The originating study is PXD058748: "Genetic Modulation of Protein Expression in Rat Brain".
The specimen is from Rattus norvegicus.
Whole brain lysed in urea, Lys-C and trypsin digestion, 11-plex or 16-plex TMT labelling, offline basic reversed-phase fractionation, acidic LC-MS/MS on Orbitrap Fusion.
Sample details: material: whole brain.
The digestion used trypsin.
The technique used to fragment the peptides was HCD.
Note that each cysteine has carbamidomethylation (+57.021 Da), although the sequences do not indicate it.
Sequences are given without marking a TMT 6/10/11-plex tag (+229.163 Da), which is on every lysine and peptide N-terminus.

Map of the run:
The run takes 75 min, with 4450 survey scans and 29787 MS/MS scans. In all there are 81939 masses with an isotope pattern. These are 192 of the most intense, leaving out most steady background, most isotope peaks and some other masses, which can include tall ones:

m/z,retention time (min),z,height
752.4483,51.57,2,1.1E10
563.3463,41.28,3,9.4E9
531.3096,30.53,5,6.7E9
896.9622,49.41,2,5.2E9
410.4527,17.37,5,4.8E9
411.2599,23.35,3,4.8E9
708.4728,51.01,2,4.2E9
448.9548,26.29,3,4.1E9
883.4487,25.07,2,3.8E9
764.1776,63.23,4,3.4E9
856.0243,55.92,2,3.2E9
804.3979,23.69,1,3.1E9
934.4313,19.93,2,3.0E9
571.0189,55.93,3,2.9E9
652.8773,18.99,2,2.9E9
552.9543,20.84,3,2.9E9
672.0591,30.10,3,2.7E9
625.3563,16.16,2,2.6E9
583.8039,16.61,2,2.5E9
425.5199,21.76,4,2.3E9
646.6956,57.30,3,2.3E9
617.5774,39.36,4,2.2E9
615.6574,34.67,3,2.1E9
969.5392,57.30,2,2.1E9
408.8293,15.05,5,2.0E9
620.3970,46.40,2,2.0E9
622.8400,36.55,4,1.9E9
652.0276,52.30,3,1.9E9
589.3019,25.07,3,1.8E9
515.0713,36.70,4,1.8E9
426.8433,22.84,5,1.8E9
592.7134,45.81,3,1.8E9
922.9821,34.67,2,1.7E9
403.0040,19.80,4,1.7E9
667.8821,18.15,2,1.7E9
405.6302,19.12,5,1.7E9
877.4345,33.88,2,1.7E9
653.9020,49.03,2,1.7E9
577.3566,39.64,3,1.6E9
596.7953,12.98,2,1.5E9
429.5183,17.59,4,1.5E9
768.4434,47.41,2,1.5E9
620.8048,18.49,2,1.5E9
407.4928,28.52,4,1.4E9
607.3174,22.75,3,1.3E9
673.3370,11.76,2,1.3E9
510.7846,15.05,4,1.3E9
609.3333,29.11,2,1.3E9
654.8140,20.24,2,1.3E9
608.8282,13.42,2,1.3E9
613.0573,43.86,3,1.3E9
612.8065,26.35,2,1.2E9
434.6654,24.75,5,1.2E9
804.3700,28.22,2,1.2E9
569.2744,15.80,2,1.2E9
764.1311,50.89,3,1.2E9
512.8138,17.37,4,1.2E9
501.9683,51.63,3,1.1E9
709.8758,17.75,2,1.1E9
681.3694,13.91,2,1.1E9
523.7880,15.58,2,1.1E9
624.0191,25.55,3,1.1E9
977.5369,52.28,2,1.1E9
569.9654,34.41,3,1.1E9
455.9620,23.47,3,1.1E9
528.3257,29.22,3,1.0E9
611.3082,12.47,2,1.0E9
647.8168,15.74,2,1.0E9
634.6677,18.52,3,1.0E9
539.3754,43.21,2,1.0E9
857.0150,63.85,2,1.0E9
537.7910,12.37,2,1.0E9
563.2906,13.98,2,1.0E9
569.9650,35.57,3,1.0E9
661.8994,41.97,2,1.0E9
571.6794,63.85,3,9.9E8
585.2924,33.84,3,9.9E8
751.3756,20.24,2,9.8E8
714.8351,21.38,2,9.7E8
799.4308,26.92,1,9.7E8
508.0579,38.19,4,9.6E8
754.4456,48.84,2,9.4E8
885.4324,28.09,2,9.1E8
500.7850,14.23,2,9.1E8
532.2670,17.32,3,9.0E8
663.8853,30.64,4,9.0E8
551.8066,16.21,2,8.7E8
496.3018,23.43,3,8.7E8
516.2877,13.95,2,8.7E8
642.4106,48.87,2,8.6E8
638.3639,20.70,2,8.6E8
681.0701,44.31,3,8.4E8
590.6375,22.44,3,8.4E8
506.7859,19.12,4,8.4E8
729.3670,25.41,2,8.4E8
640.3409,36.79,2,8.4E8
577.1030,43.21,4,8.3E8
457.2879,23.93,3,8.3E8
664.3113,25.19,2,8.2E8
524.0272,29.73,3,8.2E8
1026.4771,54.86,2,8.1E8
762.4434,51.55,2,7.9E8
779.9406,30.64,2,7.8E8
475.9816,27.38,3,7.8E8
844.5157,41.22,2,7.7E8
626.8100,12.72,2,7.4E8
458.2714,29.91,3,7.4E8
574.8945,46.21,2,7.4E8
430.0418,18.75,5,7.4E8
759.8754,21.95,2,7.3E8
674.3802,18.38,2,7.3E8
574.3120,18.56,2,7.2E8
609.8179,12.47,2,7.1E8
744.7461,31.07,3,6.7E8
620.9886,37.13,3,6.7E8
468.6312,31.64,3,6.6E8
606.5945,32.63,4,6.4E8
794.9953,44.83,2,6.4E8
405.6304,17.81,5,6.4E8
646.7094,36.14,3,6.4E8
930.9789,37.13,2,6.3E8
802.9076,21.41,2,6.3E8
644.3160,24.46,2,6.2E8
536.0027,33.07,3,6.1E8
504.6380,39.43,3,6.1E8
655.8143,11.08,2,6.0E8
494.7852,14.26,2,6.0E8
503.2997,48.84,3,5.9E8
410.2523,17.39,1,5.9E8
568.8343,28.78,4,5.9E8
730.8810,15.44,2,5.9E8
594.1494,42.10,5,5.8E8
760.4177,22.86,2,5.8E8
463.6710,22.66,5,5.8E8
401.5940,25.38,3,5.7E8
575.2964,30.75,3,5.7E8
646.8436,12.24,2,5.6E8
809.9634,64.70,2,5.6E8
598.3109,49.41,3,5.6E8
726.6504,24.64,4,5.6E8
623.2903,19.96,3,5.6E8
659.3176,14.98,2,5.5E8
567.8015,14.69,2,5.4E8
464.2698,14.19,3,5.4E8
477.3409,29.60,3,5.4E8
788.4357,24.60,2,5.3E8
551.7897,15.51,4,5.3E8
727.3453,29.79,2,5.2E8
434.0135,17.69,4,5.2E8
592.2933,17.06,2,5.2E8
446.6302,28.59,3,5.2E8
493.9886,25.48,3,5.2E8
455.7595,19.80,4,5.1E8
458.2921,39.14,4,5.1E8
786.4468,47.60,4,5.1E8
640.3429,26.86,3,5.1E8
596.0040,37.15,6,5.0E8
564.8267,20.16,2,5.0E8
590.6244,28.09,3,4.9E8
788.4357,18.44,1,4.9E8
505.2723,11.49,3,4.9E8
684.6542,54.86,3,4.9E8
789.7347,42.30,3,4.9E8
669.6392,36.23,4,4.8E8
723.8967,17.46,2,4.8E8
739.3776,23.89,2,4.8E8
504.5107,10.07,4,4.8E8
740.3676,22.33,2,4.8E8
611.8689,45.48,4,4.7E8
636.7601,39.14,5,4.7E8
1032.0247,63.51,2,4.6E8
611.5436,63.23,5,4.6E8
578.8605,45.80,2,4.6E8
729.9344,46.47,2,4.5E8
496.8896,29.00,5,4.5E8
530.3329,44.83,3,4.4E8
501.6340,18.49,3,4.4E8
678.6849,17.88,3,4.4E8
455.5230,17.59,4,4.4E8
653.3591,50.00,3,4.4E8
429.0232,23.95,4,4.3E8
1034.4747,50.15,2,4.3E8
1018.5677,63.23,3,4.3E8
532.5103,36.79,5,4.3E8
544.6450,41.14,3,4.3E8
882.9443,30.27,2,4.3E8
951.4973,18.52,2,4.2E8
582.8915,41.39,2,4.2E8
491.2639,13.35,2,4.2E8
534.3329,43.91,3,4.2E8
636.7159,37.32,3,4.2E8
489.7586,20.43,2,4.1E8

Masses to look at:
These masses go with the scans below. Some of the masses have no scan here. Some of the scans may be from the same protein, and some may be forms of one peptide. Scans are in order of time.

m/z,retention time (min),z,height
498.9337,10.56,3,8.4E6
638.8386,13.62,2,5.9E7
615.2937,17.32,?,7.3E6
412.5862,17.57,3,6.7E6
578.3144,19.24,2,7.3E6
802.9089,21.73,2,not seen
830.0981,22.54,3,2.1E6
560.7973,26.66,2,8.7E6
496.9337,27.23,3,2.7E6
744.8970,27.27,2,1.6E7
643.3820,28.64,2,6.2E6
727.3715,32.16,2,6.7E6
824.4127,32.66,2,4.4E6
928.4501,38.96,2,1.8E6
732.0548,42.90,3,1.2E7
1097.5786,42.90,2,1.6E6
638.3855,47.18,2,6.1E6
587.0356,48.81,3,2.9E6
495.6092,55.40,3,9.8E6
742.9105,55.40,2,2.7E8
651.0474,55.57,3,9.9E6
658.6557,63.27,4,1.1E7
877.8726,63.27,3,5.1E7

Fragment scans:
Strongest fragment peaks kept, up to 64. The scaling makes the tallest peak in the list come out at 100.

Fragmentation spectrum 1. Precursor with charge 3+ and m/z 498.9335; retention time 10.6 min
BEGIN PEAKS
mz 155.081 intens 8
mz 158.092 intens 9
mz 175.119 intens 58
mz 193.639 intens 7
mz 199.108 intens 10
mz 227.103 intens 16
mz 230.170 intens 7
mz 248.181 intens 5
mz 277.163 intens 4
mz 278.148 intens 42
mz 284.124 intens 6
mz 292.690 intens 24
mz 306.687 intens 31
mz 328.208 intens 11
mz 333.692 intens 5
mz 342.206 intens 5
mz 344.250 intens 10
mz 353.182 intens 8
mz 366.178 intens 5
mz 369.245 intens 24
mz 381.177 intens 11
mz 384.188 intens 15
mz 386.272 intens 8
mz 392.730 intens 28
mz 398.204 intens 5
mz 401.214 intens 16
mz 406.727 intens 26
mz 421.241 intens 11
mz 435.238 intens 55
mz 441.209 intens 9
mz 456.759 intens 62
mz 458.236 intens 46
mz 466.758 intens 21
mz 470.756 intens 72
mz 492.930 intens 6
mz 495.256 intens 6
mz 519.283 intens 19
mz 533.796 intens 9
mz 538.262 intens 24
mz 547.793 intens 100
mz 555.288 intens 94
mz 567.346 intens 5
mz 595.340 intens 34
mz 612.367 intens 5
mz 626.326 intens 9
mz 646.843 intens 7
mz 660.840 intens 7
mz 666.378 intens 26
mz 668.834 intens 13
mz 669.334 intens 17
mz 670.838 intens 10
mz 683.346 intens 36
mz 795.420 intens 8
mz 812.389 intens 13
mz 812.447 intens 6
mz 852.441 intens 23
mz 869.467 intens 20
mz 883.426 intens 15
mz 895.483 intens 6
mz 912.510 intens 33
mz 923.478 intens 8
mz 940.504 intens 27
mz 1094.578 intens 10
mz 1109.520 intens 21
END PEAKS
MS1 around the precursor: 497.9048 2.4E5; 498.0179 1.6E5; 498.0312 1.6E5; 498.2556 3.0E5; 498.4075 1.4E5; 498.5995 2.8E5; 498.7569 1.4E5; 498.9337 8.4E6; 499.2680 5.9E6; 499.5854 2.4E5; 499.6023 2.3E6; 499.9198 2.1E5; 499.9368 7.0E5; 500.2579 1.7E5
Possible sequences:
1) RPEAEGAPGPER - 99%
Ion assignments:
  155.081 int(PG)
  158.092 y1-NH3
  175.119 y1
  193.639 b1(2+)
  199.108 int(PE-CO)
  227.103 int(PE)
  230.170 tag ion
  278.148 y5(2+)
  284.124 int(GPE)
  306.687 b3(2+)
  333.692 b4-NH3(2+)
  342.206 b4(2+)
  381.177 int(PGPE)
  384.188 y3-NH3
  386.272 b1
  401.214 y3
  406.727 b5(2+)
  435.238 b6(2+)
  441.209 y4-NH3
  458.236 y4
  470.756 b7(2+)
  492.930 parent-H2O(3+)
  519.283 b8(2+)
  538.262 y5-NH3
  547.793 b9(2+)
  555.288 y5
  595.340 b3-NH3
  612.367 b3
  626.326 y6
  660.840 b11(2+)
  666.378 b4-NH3
  683.346 y7
  795.420 b5-NH3
  812.389 y8
  812.447 b5
  852.441 b6-NH3
  869.467 b6
  883.426 y9
  912.510 a7
  923.478 b7-NH3
  940.504 b7
  1094.578 b9
  1109.520 y11

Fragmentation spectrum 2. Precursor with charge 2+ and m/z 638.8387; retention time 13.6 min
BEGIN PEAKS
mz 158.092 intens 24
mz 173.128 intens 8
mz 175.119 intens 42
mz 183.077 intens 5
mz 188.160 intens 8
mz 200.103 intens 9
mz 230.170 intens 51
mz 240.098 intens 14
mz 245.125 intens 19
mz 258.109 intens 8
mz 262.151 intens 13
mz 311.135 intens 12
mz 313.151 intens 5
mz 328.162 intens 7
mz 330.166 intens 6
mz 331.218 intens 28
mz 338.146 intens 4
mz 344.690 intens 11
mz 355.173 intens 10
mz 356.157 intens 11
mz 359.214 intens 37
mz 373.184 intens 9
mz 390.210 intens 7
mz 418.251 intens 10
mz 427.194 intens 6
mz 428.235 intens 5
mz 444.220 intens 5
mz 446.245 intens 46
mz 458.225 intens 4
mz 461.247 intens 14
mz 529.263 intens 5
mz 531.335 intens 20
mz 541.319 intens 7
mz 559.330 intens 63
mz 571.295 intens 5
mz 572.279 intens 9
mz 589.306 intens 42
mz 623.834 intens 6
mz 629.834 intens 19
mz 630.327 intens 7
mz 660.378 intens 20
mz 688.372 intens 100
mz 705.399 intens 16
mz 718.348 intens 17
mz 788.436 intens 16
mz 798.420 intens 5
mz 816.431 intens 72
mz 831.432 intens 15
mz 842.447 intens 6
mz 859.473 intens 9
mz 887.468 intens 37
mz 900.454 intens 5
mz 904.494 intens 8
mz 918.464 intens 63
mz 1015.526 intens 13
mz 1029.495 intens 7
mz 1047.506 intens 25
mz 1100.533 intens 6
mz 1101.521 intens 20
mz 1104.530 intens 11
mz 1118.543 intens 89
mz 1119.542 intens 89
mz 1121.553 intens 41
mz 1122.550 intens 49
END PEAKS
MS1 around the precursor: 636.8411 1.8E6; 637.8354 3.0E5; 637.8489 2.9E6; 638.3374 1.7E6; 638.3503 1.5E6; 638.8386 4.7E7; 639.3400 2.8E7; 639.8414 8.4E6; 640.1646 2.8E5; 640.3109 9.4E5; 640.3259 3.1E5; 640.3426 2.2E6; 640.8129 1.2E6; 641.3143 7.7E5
Possible sequences:
1) ESLEQAQSR - 99%
Ion assignments:
  158.092 y1-NH3
  175.119 y1
  200.103 int(QA)
  230.170 tag ion
  240.098 int(EQ-H2O)
  245.125 y2-NH3
  258.109 int(EQ)
  262.151 y2
  328.162 int(QAQ)
  330.166 int(SLE)
  331.218 a1
  359.214 b1
  373.184 y3-NH3
  390.210 y3
  418.251 a2
  428.235 b2-H2O
  444.220 y4-NH3
  446.245 b2
  458.225 int(SLEQ)
  461.247 y4
  531.335 a3
  541.319 b3-H2O
  559.330 b3
  571.295 y5-H2O
  572.279 y5-NH3
  589.306 y5
  629.834 parent-H2O(2+)
  630.327 parent-NH3(2+)
  660.378 a4
  688.372 b4
  718.348 y6
  788.436 a5
  798.420 b5-H2O
  816.431 b5
  831.432 y7
  859.473 a6
  887.468 b6
  900.454 y8-H2O
  918.464 y8
  1015.526 b7

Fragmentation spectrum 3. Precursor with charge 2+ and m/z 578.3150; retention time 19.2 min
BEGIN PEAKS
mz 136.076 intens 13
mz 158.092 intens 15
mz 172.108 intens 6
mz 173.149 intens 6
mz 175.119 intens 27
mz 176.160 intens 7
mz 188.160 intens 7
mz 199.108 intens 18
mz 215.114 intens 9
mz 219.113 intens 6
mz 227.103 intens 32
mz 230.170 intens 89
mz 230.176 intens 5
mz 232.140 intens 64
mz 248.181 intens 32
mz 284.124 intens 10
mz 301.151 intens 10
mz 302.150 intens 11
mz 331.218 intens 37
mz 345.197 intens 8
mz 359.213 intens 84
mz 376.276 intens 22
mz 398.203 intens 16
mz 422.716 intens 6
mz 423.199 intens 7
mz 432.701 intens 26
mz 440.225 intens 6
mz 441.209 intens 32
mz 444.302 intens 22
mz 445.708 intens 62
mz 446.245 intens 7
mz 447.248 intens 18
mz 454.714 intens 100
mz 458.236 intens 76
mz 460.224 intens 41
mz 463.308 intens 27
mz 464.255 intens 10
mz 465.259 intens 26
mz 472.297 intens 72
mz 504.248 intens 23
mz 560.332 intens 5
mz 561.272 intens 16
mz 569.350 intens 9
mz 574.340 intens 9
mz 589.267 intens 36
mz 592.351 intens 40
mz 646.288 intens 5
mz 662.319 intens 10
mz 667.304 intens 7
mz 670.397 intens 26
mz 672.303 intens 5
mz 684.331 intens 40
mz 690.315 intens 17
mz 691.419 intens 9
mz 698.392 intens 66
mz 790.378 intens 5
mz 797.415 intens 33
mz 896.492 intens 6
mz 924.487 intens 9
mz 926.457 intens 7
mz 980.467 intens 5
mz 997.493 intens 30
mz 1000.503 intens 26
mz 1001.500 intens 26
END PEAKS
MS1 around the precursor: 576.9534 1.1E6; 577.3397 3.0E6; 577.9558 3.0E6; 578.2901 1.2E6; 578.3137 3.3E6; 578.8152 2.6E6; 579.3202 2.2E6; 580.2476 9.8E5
Possible sequences:
1) ELPEPEGR - 99%
Ion assignments:
  158.092 y1-NH3
  175.119 y1
  215.114 y2-NH3
  230.170 tag ion
  232.140 y2
  284.124 int(PEG)
  331.218 a1
  359.213 b1
  440.225 y4-H2O
  441.209 y4-NH3
  444.302 a2
  458.236 y4
  472.297 b2
  569.350 b3
  667.304 y6-NH3
  670.397 a4
  684.331 y6
  698.392 b4
  797.415 y7
  896.492 a6
  924.487 b6

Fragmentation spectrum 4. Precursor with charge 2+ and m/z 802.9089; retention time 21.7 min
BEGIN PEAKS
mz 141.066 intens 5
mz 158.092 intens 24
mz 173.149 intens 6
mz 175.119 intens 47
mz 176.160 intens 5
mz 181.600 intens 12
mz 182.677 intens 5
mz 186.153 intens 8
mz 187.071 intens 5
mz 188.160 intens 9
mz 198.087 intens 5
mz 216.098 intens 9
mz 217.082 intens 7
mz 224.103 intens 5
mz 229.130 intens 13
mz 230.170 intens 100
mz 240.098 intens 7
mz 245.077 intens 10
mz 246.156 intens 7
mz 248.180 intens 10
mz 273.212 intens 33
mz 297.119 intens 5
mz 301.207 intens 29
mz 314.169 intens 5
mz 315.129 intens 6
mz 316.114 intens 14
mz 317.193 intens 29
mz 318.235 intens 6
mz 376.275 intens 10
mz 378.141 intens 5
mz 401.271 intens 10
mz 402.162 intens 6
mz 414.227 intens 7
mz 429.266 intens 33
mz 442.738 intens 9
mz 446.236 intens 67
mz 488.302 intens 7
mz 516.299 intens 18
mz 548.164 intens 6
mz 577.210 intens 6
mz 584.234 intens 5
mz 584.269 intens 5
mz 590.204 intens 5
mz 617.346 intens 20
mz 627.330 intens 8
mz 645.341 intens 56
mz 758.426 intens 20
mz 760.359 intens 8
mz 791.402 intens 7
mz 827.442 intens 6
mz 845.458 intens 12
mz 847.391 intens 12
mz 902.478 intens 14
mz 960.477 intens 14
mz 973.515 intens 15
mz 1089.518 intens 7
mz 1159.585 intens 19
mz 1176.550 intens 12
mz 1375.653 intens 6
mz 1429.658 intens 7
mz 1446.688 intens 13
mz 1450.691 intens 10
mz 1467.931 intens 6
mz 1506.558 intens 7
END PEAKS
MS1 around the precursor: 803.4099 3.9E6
Possible sequences:
1) AQSELSGAADEAAR - 99%
Ion assignments:
  158.092 y1-NH3
  175.119 y1
  187.071 int(AD)
  198.087 int(QS-H2O)
  216.098 int(QS)
  217.082 int(SE)
  229.130 y2-NH3
  230.170 tag ion
  245.077 int(DE)
  246.156 y2
  273.212 a1
  301.207 b1
  315.129 int(GAAD)
  316.114 int(ADE)
  317.193 y3
  401.271 a2
  429.266 b2
  446.236 y4
  488.302 a3
  516.299 b3
  617.346 a4
  627.330 b4-H2O
  645.341 b4
  758.426 b5
  760.359 y8
  827.442 b6-H2O
  845.458 b6
  847.391 y9
  902.478 b7
  960.477 y10
  973.515 b8
  1089.518 y11
  1159.585 b10
  1176.550 y12

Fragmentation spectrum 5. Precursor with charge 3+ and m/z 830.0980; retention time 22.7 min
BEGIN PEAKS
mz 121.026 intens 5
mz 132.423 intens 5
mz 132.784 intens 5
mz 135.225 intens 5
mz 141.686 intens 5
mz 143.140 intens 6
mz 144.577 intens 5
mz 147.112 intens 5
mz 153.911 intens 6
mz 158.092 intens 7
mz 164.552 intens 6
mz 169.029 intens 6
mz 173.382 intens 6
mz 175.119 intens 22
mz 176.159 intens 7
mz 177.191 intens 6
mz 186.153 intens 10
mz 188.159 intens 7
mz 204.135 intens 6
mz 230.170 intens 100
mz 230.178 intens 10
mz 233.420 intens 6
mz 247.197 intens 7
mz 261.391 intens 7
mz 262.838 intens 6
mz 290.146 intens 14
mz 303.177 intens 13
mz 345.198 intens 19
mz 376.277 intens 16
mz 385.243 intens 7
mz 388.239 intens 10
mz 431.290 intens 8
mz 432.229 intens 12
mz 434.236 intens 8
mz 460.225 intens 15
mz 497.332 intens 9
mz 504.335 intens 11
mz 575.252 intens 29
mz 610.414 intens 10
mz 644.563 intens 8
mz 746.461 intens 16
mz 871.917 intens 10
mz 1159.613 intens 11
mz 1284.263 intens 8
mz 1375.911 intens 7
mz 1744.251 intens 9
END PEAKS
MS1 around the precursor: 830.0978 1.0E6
Possible sequences:
1) DDDENGPKPNSDLEAGK - 90%
Ion assignments:
  230.170 tag ion
  345.198 b1
  376.277 y1
  432.229 a2
  460.225 b2
  504.335 y3
  575.252 b3
  746.461 y5
  871.917 b12(2+)
  1159.613 y9

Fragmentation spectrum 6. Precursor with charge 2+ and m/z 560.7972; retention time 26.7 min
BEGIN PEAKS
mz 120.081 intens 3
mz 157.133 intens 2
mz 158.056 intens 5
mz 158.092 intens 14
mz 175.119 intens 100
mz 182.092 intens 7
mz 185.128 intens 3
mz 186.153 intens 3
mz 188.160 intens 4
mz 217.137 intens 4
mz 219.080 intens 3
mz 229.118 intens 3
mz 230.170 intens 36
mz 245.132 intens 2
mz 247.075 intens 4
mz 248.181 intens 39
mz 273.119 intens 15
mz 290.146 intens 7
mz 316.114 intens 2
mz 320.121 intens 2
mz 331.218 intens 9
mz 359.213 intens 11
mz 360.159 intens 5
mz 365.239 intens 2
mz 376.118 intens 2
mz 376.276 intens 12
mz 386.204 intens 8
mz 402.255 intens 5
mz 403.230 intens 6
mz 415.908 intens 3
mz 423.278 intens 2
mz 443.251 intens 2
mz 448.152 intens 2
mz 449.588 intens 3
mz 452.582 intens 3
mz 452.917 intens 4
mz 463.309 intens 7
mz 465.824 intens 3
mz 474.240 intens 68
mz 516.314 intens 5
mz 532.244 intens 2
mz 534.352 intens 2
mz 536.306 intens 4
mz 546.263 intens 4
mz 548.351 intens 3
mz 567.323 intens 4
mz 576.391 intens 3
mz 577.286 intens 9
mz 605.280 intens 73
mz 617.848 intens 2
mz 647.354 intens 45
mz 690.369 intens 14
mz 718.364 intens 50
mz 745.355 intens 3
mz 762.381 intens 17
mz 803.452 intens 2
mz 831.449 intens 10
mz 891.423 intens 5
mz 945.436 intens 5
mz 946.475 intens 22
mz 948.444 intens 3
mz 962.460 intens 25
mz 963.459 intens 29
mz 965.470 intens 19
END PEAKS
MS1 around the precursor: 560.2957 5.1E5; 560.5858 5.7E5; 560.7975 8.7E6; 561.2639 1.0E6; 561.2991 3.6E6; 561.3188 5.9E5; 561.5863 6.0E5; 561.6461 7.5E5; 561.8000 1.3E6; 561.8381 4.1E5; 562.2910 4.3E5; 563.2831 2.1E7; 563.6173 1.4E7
Possible sequences:
1) EDMIIDR - 99%
Ion assignments:
  158.092 y1-NH3
  175.119 y1
  217.137 int(MI-CO)
  219.080 int(DM-CO)
  229.118 int(ID)
  230.170 tag ion
  245.132 int(MI)
  247.075 int(DM)
  273.119 y2-NH3
  290.146 y2
  331.218 a1
  359.213 b1
  360.159 int(DMI)
  386.204 y3-NH3
  403.230 y3
  474.240 b2
  516.314 y4
  577.286 a3
  605.280 b3
  647.354 y5
  690.369 a4
  718.364 b4
  745.355 y6-NH3
  762.381 y6
  803.452 a5
  831.449 b5
  946.475 b6

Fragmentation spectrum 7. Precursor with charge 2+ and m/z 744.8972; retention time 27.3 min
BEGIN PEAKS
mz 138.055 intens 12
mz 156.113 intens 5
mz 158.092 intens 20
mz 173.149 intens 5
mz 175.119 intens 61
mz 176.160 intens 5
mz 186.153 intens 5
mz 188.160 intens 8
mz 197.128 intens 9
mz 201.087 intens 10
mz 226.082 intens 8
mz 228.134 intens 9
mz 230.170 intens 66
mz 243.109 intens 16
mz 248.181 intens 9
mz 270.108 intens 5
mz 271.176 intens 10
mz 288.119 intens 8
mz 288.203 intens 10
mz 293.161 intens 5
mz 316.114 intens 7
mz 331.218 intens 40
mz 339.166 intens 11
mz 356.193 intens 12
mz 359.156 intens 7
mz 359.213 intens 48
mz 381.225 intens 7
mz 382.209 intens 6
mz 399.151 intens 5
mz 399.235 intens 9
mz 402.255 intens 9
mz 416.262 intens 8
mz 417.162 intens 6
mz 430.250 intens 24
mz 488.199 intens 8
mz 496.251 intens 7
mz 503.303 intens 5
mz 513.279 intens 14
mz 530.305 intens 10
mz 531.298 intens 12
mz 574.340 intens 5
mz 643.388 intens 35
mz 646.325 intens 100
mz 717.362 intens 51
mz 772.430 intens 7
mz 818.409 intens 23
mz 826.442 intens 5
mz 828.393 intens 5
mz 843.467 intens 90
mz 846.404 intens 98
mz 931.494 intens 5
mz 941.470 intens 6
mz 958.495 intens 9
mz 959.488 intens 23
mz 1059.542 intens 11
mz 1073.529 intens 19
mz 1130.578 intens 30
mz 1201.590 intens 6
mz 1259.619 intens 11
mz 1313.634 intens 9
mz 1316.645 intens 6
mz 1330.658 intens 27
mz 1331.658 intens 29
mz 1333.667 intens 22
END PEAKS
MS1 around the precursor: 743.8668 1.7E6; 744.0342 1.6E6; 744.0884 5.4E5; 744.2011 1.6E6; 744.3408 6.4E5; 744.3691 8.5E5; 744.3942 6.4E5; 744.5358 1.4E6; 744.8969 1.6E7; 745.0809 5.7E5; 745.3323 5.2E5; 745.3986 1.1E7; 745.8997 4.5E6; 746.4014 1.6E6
Possible sequences:
1) EATDAELNQLR - 99%
Ion assignments:
  158.092 y1-NH3
  175.119 y1
  201.087 int(AE)
  228.134 int(LN)
  230.170 tag ion
  243.109 int(NQ)
  270.108 int(ATD-H2O)
  271.176 y2-NH3
  288.119 int(ATD)
  288.203 y2
  316.114 int(DAE)
  331.218 a1
  356.193 int(LNQ)
  359.156 int(ATDA)
  359.213 b1
  399.235 y3-NH3
  402.255 a2
  416.262 y3
  417.162 int(TDAE)
  430.250 b2
  503.303 a3
  530.305 y4
  531.298 b3
  643.388 y5
  646.325 b4
  717.362 b5
  772.430 y6
  818.409 a6
  826.442 y7-NH3
  828.393 b6-H2O
  843.467 y7
  846.404 b6
  931.494 a7
  941.470 b7-H2O
  958.495 y8
  959.488 b7
  1059.542 y9
  1073.529 b8
  1130.578 y10
  1201.590 b9

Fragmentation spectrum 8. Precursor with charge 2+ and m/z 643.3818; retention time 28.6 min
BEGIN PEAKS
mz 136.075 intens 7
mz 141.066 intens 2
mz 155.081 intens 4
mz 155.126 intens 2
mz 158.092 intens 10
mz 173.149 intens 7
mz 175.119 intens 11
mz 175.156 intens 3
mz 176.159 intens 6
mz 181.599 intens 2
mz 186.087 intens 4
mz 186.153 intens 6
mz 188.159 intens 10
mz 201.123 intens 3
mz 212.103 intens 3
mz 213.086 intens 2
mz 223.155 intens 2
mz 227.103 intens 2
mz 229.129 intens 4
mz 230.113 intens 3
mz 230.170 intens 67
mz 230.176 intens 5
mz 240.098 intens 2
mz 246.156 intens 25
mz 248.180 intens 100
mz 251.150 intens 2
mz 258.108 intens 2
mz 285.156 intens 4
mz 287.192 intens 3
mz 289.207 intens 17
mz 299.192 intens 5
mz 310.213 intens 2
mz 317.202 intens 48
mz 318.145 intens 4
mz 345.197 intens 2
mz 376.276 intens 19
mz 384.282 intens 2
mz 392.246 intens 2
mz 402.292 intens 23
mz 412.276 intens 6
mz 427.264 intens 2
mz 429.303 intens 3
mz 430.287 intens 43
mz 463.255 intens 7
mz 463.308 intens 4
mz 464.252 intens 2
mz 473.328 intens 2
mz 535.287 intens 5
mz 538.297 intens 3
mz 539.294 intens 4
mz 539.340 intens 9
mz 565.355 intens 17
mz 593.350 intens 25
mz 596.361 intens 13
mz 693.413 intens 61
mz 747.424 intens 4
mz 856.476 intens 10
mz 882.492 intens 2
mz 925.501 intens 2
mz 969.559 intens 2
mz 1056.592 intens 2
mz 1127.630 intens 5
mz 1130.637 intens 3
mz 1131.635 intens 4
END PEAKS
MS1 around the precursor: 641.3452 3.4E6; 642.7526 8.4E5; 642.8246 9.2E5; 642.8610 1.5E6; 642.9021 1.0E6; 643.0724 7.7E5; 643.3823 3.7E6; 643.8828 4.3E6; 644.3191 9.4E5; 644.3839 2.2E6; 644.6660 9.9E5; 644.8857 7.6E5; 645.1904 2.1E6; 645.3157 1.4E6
Possible sequences:
1) SLYPGYK - 99%
Ion assignments:
  136.075 imm Y
  155.081 int(PG)
  230.170 tag ion
  289.207 a1
  317.202 b1
  318.145 int(YPG)
  376.276 y1
  402.292 a2
  412.276 b2-H2O
  430.287 b2
  539.340 y2
  565.355 a3
  593.350 b3
  596.361 y3
  693.413 y4
  747.424 b5
  856.476 y5
  969.559 y6

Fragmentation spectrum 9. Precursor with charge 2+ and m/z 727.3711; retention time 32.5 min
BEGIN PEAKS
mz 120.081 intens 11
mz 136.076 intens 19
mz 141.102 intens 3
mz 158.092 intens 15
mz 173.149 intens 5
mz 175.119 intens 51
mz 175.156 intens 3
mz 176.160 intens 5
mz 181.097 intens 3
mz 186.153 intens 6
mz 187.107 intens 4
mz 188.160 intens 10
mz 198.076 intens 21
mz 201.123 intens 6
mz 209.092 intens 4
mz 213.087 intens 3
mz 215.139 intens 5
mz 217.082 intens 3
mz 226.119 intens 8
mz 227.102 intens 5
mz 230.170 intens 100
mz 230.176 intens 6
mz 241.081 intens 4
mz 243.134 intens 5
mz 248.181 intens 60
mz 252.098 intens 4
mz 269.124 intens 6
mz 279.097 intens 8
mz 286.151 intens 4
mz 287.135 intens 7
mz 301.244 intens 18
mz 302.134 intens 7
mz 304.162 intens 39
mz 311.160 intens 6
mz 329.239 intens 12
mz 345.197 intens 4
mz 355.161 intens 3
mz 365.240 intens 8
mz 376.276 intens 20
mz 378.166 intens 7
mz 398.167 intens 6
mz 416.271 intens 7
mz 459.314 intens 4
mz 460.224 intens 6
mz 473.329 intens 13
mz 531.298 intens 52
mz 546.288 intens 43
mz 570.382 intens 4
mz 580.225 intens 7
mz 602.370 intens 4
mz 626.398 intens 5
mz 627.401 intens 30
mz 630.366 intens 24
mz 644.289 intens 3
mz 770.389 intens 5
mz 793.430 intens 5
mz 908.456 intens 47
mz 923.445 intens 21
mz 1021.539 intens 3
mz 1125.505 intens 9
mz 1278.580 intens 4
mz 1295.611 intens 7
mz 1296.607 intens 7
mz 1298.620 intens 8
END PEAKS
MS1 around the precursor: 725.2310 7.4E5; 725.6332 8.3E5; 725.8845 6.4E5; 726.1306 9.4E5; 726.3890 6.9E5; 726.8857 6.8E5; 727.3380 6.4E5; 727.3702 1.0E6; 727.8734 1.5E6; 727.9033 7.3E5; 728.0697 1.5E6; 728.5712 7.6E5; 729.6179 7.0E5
Possible sequences:
1) VSDVYDIEER - 99%
Ion assignments:
  136.076 imm Y
  158.092 y1-NH3
  175.119 y1
  215.139 int(IE-CO)
  230.170 tag ion
  243.134 int(IE)
  279.097 int(YD)
  286.151 y2-H2O
  287.135 y2-NH3
  301.244 a1
  302.134 int(SDV)
  304.162 y2
  329.239 b1
  378.166 int(DVY)
  416.271 b2
  531.298 b3
  546.288 y4
  602.370 a4
  630.366 b4
  644.289 y5-NH3
  793.430 b5
  908.456 b6
  923.445 y7
  1021.539 b7
  1125.505 y9

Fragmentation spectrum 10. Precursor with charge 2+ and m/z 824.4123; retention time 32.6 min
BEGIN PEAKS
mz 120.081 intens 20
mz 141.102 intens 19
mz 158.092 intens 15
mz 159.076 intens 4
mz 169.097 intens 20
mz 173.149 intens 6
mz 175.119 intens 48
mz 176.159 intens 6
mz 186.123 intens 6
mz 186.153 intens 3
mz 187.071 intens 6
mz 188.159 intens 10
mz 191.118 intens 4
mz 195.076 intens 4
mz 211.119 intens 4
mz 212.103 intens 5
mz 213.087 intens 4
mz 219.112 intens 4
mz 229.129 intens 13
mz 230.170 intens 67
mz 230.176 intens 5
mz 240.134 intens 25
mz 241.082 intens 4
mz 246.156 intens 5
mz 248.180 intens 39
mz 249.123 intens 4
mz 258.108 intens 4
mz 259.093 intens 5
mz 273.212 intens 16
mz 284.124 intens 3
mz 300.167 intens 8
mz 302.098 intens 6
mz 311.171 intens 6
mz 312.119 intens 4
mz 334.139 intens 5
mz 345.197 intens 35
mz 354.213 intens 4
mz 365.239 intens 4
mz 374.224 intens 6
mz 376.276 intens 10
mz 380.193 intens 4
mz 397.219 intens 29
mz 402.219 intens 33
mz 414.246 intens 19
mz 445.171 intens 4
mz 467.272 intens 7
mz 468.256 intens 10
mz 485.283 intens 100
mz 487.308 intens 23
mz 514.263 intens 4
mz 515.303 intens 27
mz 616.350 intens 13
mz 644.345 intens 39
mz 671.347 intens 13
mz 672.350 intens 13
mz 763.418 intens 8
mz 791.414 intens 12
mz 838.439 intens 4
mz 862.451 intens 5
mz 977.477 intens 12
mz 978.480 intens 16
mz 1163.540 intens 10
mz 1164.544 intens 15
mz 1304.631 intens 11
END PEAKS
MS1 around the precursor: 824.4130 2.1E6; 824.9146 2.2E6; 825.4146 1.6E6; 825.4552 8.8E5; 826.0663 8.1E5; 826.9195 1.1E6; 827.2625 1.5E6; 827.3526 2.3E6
Possible sequences:
1) DGLEFADADAPAAR - 99%
Ion assignments:
  120.081 imm F
  141.102 int(AP-CO)
  158.092 y1-NH3
  159.076 int(AD-CO)
  169.097 int(AP)
  175.119 y1
  187.071 int(AD)
  191.118 int(FA-CO)
  219.112 int(FA)
  229.129 y2-NH3
  230.170 tag ion
  240.134 int(APA)
  246.156 y2
  258.108 int(ADA)
  284.124 int(DAP)
  300.167 y3-NH3
  302.098 int(DAD)
  311.171 int(APAA)
  334.139 int(FAD)
  345.197 b1
  374.224 a2
  397.219 y4-NH3
  402.219 b2
  414.246 y4
  468.256 y5-NH3
  485.283 y5
  487.308 a3
  515.303 b3
  616.350 a4
  644.345 b4
  671.347 y7
  763.418 a5
  791.414 b5
  862.451 b6
  977.477 b7
  1163.540 b9

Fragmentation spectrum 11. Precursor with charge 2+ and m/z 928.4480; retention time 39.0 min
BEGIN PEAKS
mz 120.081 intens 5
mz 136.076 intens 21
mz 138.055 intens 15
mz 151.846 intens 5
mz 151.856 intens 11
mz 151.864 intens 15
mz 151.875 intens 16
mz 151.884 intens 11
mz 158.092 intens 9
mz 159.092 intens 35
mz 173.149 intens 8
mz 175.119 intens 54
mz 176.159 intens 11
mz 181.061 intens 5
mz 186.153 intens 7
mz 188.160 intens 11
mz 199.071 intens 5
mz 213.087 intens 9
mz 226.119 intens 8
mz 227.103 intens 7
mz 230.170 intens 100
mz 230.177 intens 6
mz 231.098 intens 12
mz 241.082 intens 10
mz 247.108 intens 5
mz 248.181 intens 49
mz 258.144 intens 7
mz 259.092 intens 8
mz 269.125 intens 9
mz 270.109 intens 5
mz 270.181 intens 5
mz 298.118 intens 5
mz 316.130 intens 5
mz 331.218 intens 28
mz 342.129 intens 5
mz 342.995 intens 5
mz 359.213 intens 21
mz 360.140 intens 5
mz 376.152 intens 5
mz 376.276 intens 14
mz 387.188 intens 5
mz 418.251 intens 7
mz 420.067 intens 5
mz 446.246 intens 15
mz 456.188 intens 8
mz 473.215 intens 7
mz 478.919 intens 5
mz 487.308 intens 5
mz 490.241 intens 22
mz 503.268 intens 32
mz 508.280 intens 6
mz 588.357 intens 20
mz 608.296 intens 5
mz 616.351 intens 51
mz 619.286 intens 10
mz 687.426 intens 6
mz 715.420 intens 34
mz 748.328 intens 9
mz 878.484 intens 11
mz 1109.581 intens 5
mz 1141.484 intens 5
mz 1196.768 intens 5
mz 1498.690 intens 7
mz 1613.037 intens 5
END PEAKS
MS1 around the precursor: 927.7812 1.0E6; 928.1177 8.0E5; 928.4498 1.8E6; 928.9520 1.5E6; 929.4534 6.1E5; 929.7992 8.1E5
Possible sequences:
1) ESGLVYTEEEWER - 99%
Ion assignments:
  136.076 imm Y
  158.092 y1-NH3
  159.092 imm W
  175.119 y1
  213.087 int(TE-H2O)
  230.170 tag ion
  231.098 int(TE)
  241.082 int(EE-H2O)
  258.144 int(SGL)
  259.092 int(EE)
  270.181 int(GLV)
  298.118 int(EW-H2O)
  316.130 int(EW)
  331.218 a1
  342.129 int(TEE-H2O)
  359.213 b1
  360.140 int(TEE)
  418.251 a2
  446.246 b2
  473.215 y3-NH3
  490.241 y3
  503.268 b3
  588.357 a4
  616.351 b4
  619.286 y4
  687.426 a5
  715.420 b5
  748.328 y5
  878.484 b6
  1141.484 y8

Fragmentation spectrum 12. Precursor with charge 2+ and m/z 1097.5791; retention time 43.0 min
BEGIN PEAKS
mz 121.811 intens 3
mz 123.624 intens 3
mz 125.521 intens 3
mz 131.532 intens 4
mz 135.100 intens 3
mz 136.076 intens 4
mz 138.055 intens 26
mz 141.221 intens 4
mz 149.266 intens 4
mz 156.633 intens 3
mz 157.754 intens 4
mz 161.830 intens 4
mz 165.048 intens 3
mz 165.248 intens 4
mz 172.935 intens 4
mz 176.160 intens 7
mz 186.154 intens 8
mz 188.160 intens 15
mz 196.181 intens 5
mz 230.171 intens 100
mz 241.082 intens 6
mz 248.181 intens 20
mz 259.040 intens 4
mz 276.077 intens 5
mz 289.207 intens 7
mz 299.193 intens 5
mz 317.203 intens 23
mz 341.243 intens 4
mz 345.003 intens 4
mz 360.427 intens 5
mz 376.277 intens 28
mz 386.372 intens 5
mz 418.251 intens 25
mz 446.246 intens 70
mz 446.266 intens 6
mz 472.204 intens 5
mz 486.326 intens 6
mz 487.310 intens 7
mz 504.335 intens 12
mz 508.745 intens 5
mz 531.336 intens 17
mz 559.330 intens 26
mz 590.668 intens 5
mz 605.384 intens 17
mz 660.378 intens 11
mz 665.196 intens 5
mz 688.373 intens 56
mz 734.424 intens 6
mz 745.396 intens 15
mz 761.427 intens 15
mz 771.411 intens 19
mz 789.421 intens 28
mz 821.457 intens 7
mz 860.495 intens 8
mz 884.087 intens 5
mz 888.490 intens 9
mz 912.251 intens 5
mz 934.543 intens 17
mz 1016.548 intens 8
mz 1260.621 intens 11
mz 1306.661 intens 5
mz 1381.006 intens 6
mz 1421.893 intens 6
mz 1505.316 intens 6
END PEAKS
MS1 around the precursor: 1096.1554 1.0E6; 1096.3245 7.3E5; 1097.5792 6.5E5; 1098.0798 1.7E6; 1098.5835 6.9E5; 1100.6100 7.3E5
Possible sequences:
1) SELETVQEDLSETQK - 99%
Ion assignments:
  230.171 tag ion
  289.207 a1
  317.203 b1
  376.277 y1
  418.251 a2
  446.246 b2
  472.204 int(VQED)
  486.326 y2-H2O
  487.310 y2-NH3
  504.335 y2
  531.336 a3
  559.330 b3
  605.384 y3
  660.378 a4
  688.373 b4
  734.424 y4
  761.427 a5
  771.411 b5-H2O
  789.421 b5
  821.457 y5
  860.495 a6
  888.490 b6
  934.543 y6
  1016.548 b7
  1260.621 b9
  1306.661 y9

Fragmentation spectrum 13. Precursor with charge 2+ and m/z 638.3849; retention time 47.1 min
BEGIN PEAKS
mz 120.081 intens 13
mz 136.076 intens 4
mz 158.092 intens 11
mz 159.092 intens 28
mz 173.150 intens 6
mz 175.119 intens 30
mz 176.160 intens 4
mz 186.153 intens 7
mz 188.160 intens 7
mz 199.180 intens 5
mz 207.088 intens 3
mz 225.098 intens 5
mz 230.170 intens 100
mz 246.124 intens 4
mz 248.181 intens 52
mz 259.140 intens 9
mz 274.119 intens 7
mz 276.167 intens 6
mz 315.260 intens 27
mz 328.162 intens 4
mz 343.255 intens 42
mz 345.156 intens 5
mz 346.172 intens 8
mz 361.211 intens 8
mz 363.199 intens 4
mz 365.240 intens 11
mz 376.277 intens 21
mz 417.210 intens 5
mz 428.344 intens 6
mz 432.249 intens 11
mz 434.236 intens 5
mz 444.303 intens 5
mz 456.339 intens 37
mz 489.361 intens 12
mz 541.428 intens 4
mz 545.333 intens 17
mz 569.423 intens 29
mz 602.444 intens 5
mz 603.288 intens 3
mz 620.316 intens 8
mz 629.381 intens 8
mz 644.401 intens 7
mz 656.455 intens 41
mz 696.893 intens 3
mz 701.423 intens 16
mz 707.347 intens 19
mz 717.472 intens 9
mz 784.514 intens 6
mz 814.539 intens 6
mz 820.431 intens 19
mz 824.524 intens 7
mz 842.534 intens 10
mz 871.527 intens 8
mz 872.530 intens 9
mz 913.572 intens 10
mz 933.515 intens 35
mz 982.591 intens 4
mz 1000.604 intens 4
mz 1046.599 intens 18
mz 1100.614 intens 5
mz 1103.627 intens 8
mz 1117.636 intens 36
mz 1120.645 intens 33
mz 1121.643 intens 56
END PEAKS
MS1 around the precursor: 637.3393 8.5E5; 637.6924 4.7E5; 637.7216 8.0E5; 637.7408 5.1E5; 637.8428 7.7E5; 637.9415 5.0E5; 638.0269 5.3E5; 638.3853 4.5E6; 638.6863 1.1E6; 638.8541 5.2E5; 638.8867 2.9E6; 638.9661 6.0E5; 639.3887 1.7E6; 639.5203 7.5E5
Possible sequences:
1) LLISWASTR - 99%
Ion assignments:
  158.092 y1-NH3
  159.092 imm W
  175.119 y1
  230.170 tag ion
  246.124 int(SW-CO)
  259.140 y2-NH3
  274.119 int(SW)
  276.167 y2
  315.260 a1
  343.255 b1
  345.156 int(SWA)
  346.172 y3-NH3
  363.199 y3
  417.210 y4-NH3
  428.344 a2
  434.236 y4
  456.339 b2
  541.428 a3
  569.423 b3
  603.288 y5-NH3
  620.316 y5
  629.381 parent-H2O(2+)
  656.455 b4
  707.347 y6
  814.539 a5
  820.431 y7
  824.524 b5-H2O
  842.534 b5
  913.572 b6
  933.515 y8
  982.591 b7-H2O
  1000.604 b7

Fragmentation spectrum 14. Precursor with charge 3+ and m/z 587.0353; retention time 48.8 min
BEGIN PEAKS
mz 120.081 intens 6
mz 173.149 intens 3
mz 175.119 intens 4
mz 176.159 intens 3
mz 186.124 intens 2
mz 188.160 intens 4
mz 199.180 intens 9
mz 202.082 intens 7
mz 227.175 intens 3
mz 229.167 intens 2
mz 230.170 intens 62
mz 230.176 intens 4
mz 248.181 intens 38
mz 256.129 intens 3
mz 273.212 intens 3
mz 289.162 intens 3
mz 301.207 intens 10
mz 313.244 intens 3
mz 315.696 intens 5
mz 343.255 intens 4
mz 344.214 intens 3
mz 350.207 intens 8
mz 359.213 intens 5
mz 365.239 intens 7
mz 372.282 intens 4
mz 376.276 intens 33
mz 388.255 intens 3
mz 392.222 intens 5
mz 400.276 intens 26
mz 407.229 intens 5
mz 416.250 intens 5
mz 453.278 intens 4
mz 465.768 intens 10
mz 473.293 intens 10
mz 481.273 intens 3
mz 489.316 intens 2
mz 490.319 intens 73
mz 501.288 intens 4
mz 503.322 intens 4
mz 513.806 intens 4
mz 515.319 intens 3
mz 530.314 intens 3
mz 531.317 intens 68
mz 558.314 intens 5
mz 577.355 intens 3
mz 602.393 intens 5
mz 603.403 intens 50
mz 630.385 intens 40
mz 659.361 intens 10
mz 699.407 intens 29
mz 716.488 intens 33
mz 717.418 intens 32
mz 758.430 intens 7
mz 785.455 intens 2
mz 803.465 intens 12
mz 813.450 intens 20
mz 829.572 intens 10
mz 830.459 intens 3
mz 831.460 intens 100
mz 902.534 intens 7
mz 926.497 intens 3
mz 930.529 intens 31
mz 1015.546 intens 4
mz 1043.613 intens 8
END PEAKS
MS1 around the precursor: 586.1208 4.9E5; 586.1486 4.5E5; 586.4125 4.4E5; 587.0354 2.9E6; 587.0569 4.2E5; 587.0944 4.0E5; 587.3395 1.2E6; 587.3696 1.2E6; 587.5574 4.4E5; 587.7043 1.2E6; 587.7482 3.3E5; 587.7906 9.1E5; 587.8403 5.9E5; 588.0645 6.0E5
Possible sequences:
1) AVMVSNVLLINK - 99%
Ion assignments:
  199.180 int(LL-CO)
  202.082 int(SN)
  227.175 int(LL)
  230.170 tag ion
  273.212 a1
  301.207 b1
  372.282 a2
  376.276 y1
  400.276 b2
  473.293 y2-NH3
  490.319 y2
  503.322 a3
  531.317 b3
  602.393 a4
  603.403 y3
  630.385 b4
  699.407 b5-H2O
  716.488 y4
  717.418 b5
  803.465 a6
  813.450 b6-H2O
  829.572 y5
  831.460 b6
  902.534 a7
  930.529 b7
  1043.613 b8

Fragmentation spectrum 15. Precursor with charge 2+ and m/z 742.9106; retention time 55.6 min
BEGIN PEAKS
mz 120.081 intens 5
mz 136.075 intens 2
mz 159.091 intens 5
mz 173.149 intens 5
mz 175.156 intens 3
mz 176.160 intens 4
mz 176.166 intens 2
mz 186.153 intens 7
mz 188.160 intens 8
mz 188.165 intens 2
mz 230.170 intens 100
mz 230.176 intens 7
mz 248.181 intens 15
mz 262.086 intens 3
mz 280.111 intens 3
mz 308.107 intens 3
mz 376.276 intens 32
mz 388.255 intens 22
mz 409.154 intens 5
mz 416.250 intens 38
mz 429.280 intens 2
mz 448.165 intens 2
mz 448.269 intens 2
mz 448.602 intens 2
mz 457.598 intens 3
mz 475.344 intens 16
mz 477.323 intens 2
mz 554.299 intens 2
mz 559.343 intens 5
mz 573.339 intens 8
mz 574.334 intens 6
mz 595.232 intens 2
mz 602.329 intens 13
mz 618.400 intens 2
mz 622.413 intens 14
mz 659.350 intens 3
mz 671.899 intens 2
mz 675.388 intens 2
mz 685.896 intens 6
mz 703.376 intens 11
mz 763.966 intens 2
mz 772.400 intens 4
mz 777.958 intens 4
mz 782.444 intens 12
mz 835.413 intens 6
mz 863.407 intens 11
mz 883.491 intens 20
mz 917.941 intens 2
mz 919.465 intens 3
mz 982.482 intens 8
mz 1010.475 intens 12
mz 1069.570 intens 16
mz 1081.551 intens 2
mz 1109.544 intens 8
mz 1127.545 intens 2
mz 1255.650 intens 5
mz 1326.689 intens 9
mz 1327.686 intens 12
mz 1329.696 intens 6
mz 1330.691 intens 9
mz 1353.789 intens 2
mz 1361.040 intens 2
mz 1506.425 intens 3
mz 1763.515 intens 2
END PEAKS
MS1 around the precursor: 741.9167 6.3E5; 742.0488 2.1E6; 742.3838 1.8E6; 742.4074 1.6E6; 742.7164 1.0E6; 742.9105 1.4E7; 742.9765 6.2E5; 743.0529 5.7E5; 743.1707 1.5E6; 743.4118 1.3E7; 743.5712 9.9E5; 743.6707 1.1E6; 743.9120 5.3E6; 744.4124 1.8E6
Possible sequences:
1) WWTCFVK - 99%
Ion assignments:
  120.081 imm F
  159.091 imm W
  230.170 tag ion
  262.086 int(TC)
  280.111 int(CF-CO)
  308.107 int(CF)
  376.276 y1
  388.255 a1
  409.154 int(TCF)
  416.250 b1
  448.165 int(WTC)
  475.344 y2
  574.334 a2
  595.232 int(WTCF)
  602.329 b2
  622.413 y3
  675.388 a3
  703.376 b3
  782.444 y4
  835.413 a4
  863.407 b4
  883.491 y5
  982.482 a5
  1010.475 b5
  1069.570 y6
  1081.551 a6
  1109.544 b6

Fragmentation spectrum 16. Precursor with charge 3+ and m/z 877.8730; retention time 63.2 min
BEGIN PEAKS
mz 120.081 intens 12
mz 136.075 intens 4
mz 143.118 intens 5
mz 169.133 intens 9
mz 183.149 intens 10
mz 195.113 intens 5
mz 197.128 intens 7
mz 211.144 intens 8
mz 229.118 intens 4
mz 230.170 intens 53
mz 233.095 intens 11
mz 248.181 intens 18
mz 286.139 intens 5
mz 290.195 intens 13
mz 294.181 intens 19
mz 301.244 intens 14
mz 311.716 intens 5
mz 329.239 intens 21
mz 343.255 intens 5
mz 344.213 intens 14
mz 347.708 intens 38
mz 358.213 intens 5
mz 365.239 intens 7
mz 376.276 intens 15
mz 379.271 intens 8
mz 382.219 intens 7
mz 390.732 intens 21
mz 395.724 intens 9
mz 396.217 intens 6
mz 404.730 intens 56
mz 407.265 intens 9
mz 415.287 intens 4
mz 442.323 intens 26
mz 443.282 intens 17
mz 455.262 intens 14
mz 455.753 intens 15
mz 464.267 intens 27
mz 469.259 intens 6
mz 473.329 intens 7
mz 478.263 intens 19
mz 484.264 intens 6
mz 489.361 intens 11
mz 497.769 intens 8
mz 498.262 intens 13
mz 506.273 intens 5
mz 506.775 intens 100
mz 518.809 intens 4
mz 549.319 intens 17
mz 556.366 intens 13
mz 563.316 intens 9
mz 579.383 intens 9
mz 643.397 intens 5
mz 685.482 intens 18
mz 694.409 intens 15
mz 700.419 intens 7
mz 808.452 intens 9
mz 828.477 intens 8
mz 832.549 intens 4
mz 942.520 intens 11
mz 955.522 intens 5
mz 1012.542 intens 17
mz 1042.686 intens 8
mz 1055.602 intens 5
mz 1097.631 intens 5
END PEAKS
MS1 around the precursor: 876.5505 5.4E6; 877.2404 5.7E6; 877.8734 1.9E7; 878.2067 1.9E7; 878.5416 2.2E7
Possible sequences:
1) NVLSGQNLQPPVIPLFPVIK - 99%
Ion assignments:
  120.081 imm F
  230.170 tag ion
  344.213 b1
  376.276 y1
  415.287 a2
  443.282 b2
  489.361 y2
  556.366 b3
  643.397 b4
  685.482 y4
  700.419 b5
  828.477 b6
  832.549 y5
  942.520 b7
  1042.686 y7
  1055.602 b8

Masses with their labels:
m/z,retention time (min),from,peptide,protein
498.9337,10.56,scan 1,RPEAEGAPGPER,Otud7a
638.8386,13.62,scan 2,ESLEQAQSR,Rapgef2
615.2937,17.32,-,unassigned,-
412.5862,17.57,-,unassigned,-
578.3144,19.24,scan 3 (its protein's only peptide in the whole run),ELPEPEGR,Sh2d5 (rests on one peptide)
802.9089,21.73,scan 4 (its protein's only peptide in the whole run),AQSELSGAADEAAR,Atp5f1d (rests on one peptide)
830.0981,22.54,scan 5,DDDENGPKPNSDLEAGK,Scn1a
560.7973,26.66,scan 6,EDMIIDR,Scn1a
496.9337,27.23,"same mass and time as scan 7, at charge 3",EATDAELNQLR,Golga3
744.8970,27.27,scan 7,EATDAELNQLR,Golga3
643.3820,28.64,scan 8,SLYPGYK,Gda
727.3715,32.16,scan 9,VSDVYDIEER,Mylk
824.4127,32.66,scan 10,DGLEFADADAPAAR,Otud7a
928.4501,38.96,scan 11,ESGLVYTEEEWER,Otud7a
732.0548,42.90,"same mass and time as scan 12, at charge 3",SELETVQEDLSETQK,Golga3
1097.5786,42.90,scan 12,SELETVQEDLSETQK,Golga3
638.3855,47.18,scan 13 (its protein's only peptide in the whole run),LLISWASTR,Igkvl6 (rests on one peptide)
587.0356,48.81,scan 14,AVMVSNVLLINK,Gda
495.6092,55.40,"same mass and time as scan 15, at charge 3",WWTCFVK,Actin-related protein 2/3 complex subunit 3 (A6J198)
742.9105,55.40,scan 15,WWTCFVK,Actin-related protein 2/3 complex subunit 3 (A6J198)
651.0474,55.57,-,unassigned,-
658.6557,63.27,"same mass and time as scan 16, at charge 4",NVLSGQNLQPPVIPLFPVIK,Rapgef2
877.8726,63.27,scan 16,NVLSGQNLQPPVIPLFPVIK,Rapgef2

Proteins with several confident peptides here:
- Scans 1, 10 and 11: 3 peptides of ubiquitinyl hydrolase 1 (Otud7a, A0ABK0LYK0). These scans cover residues 262-274, 707-718 and 871-884 of its 937 residues.
- Scans 2 and 16: 2 peptides of Rap guanine nucleotide exchange factor 2 (Rapgef2, F1M386). These scans cover residues 855-874 and 1314-1322 of its 1496 residues.
- Scans 5 and 6: 2 peptides of Sodium channel protein type 1 subunit alpha (Scn1a, P04774). These scans cover residues 43-59 and 1957-1963 of its 2009 residues.
- Scans 7 and 12: 2 peptides of Golgin A3 (Golga3, D3ZLD5). These scans cover residues 1014-1024 and 1326-1340 of its 1487 residues.
- Scans 8 and 14: 2 peptides of Guanine deaminase (Gda, Q9WTT6). These scans cover residues 253-259 and 346-357 of its 454 residues.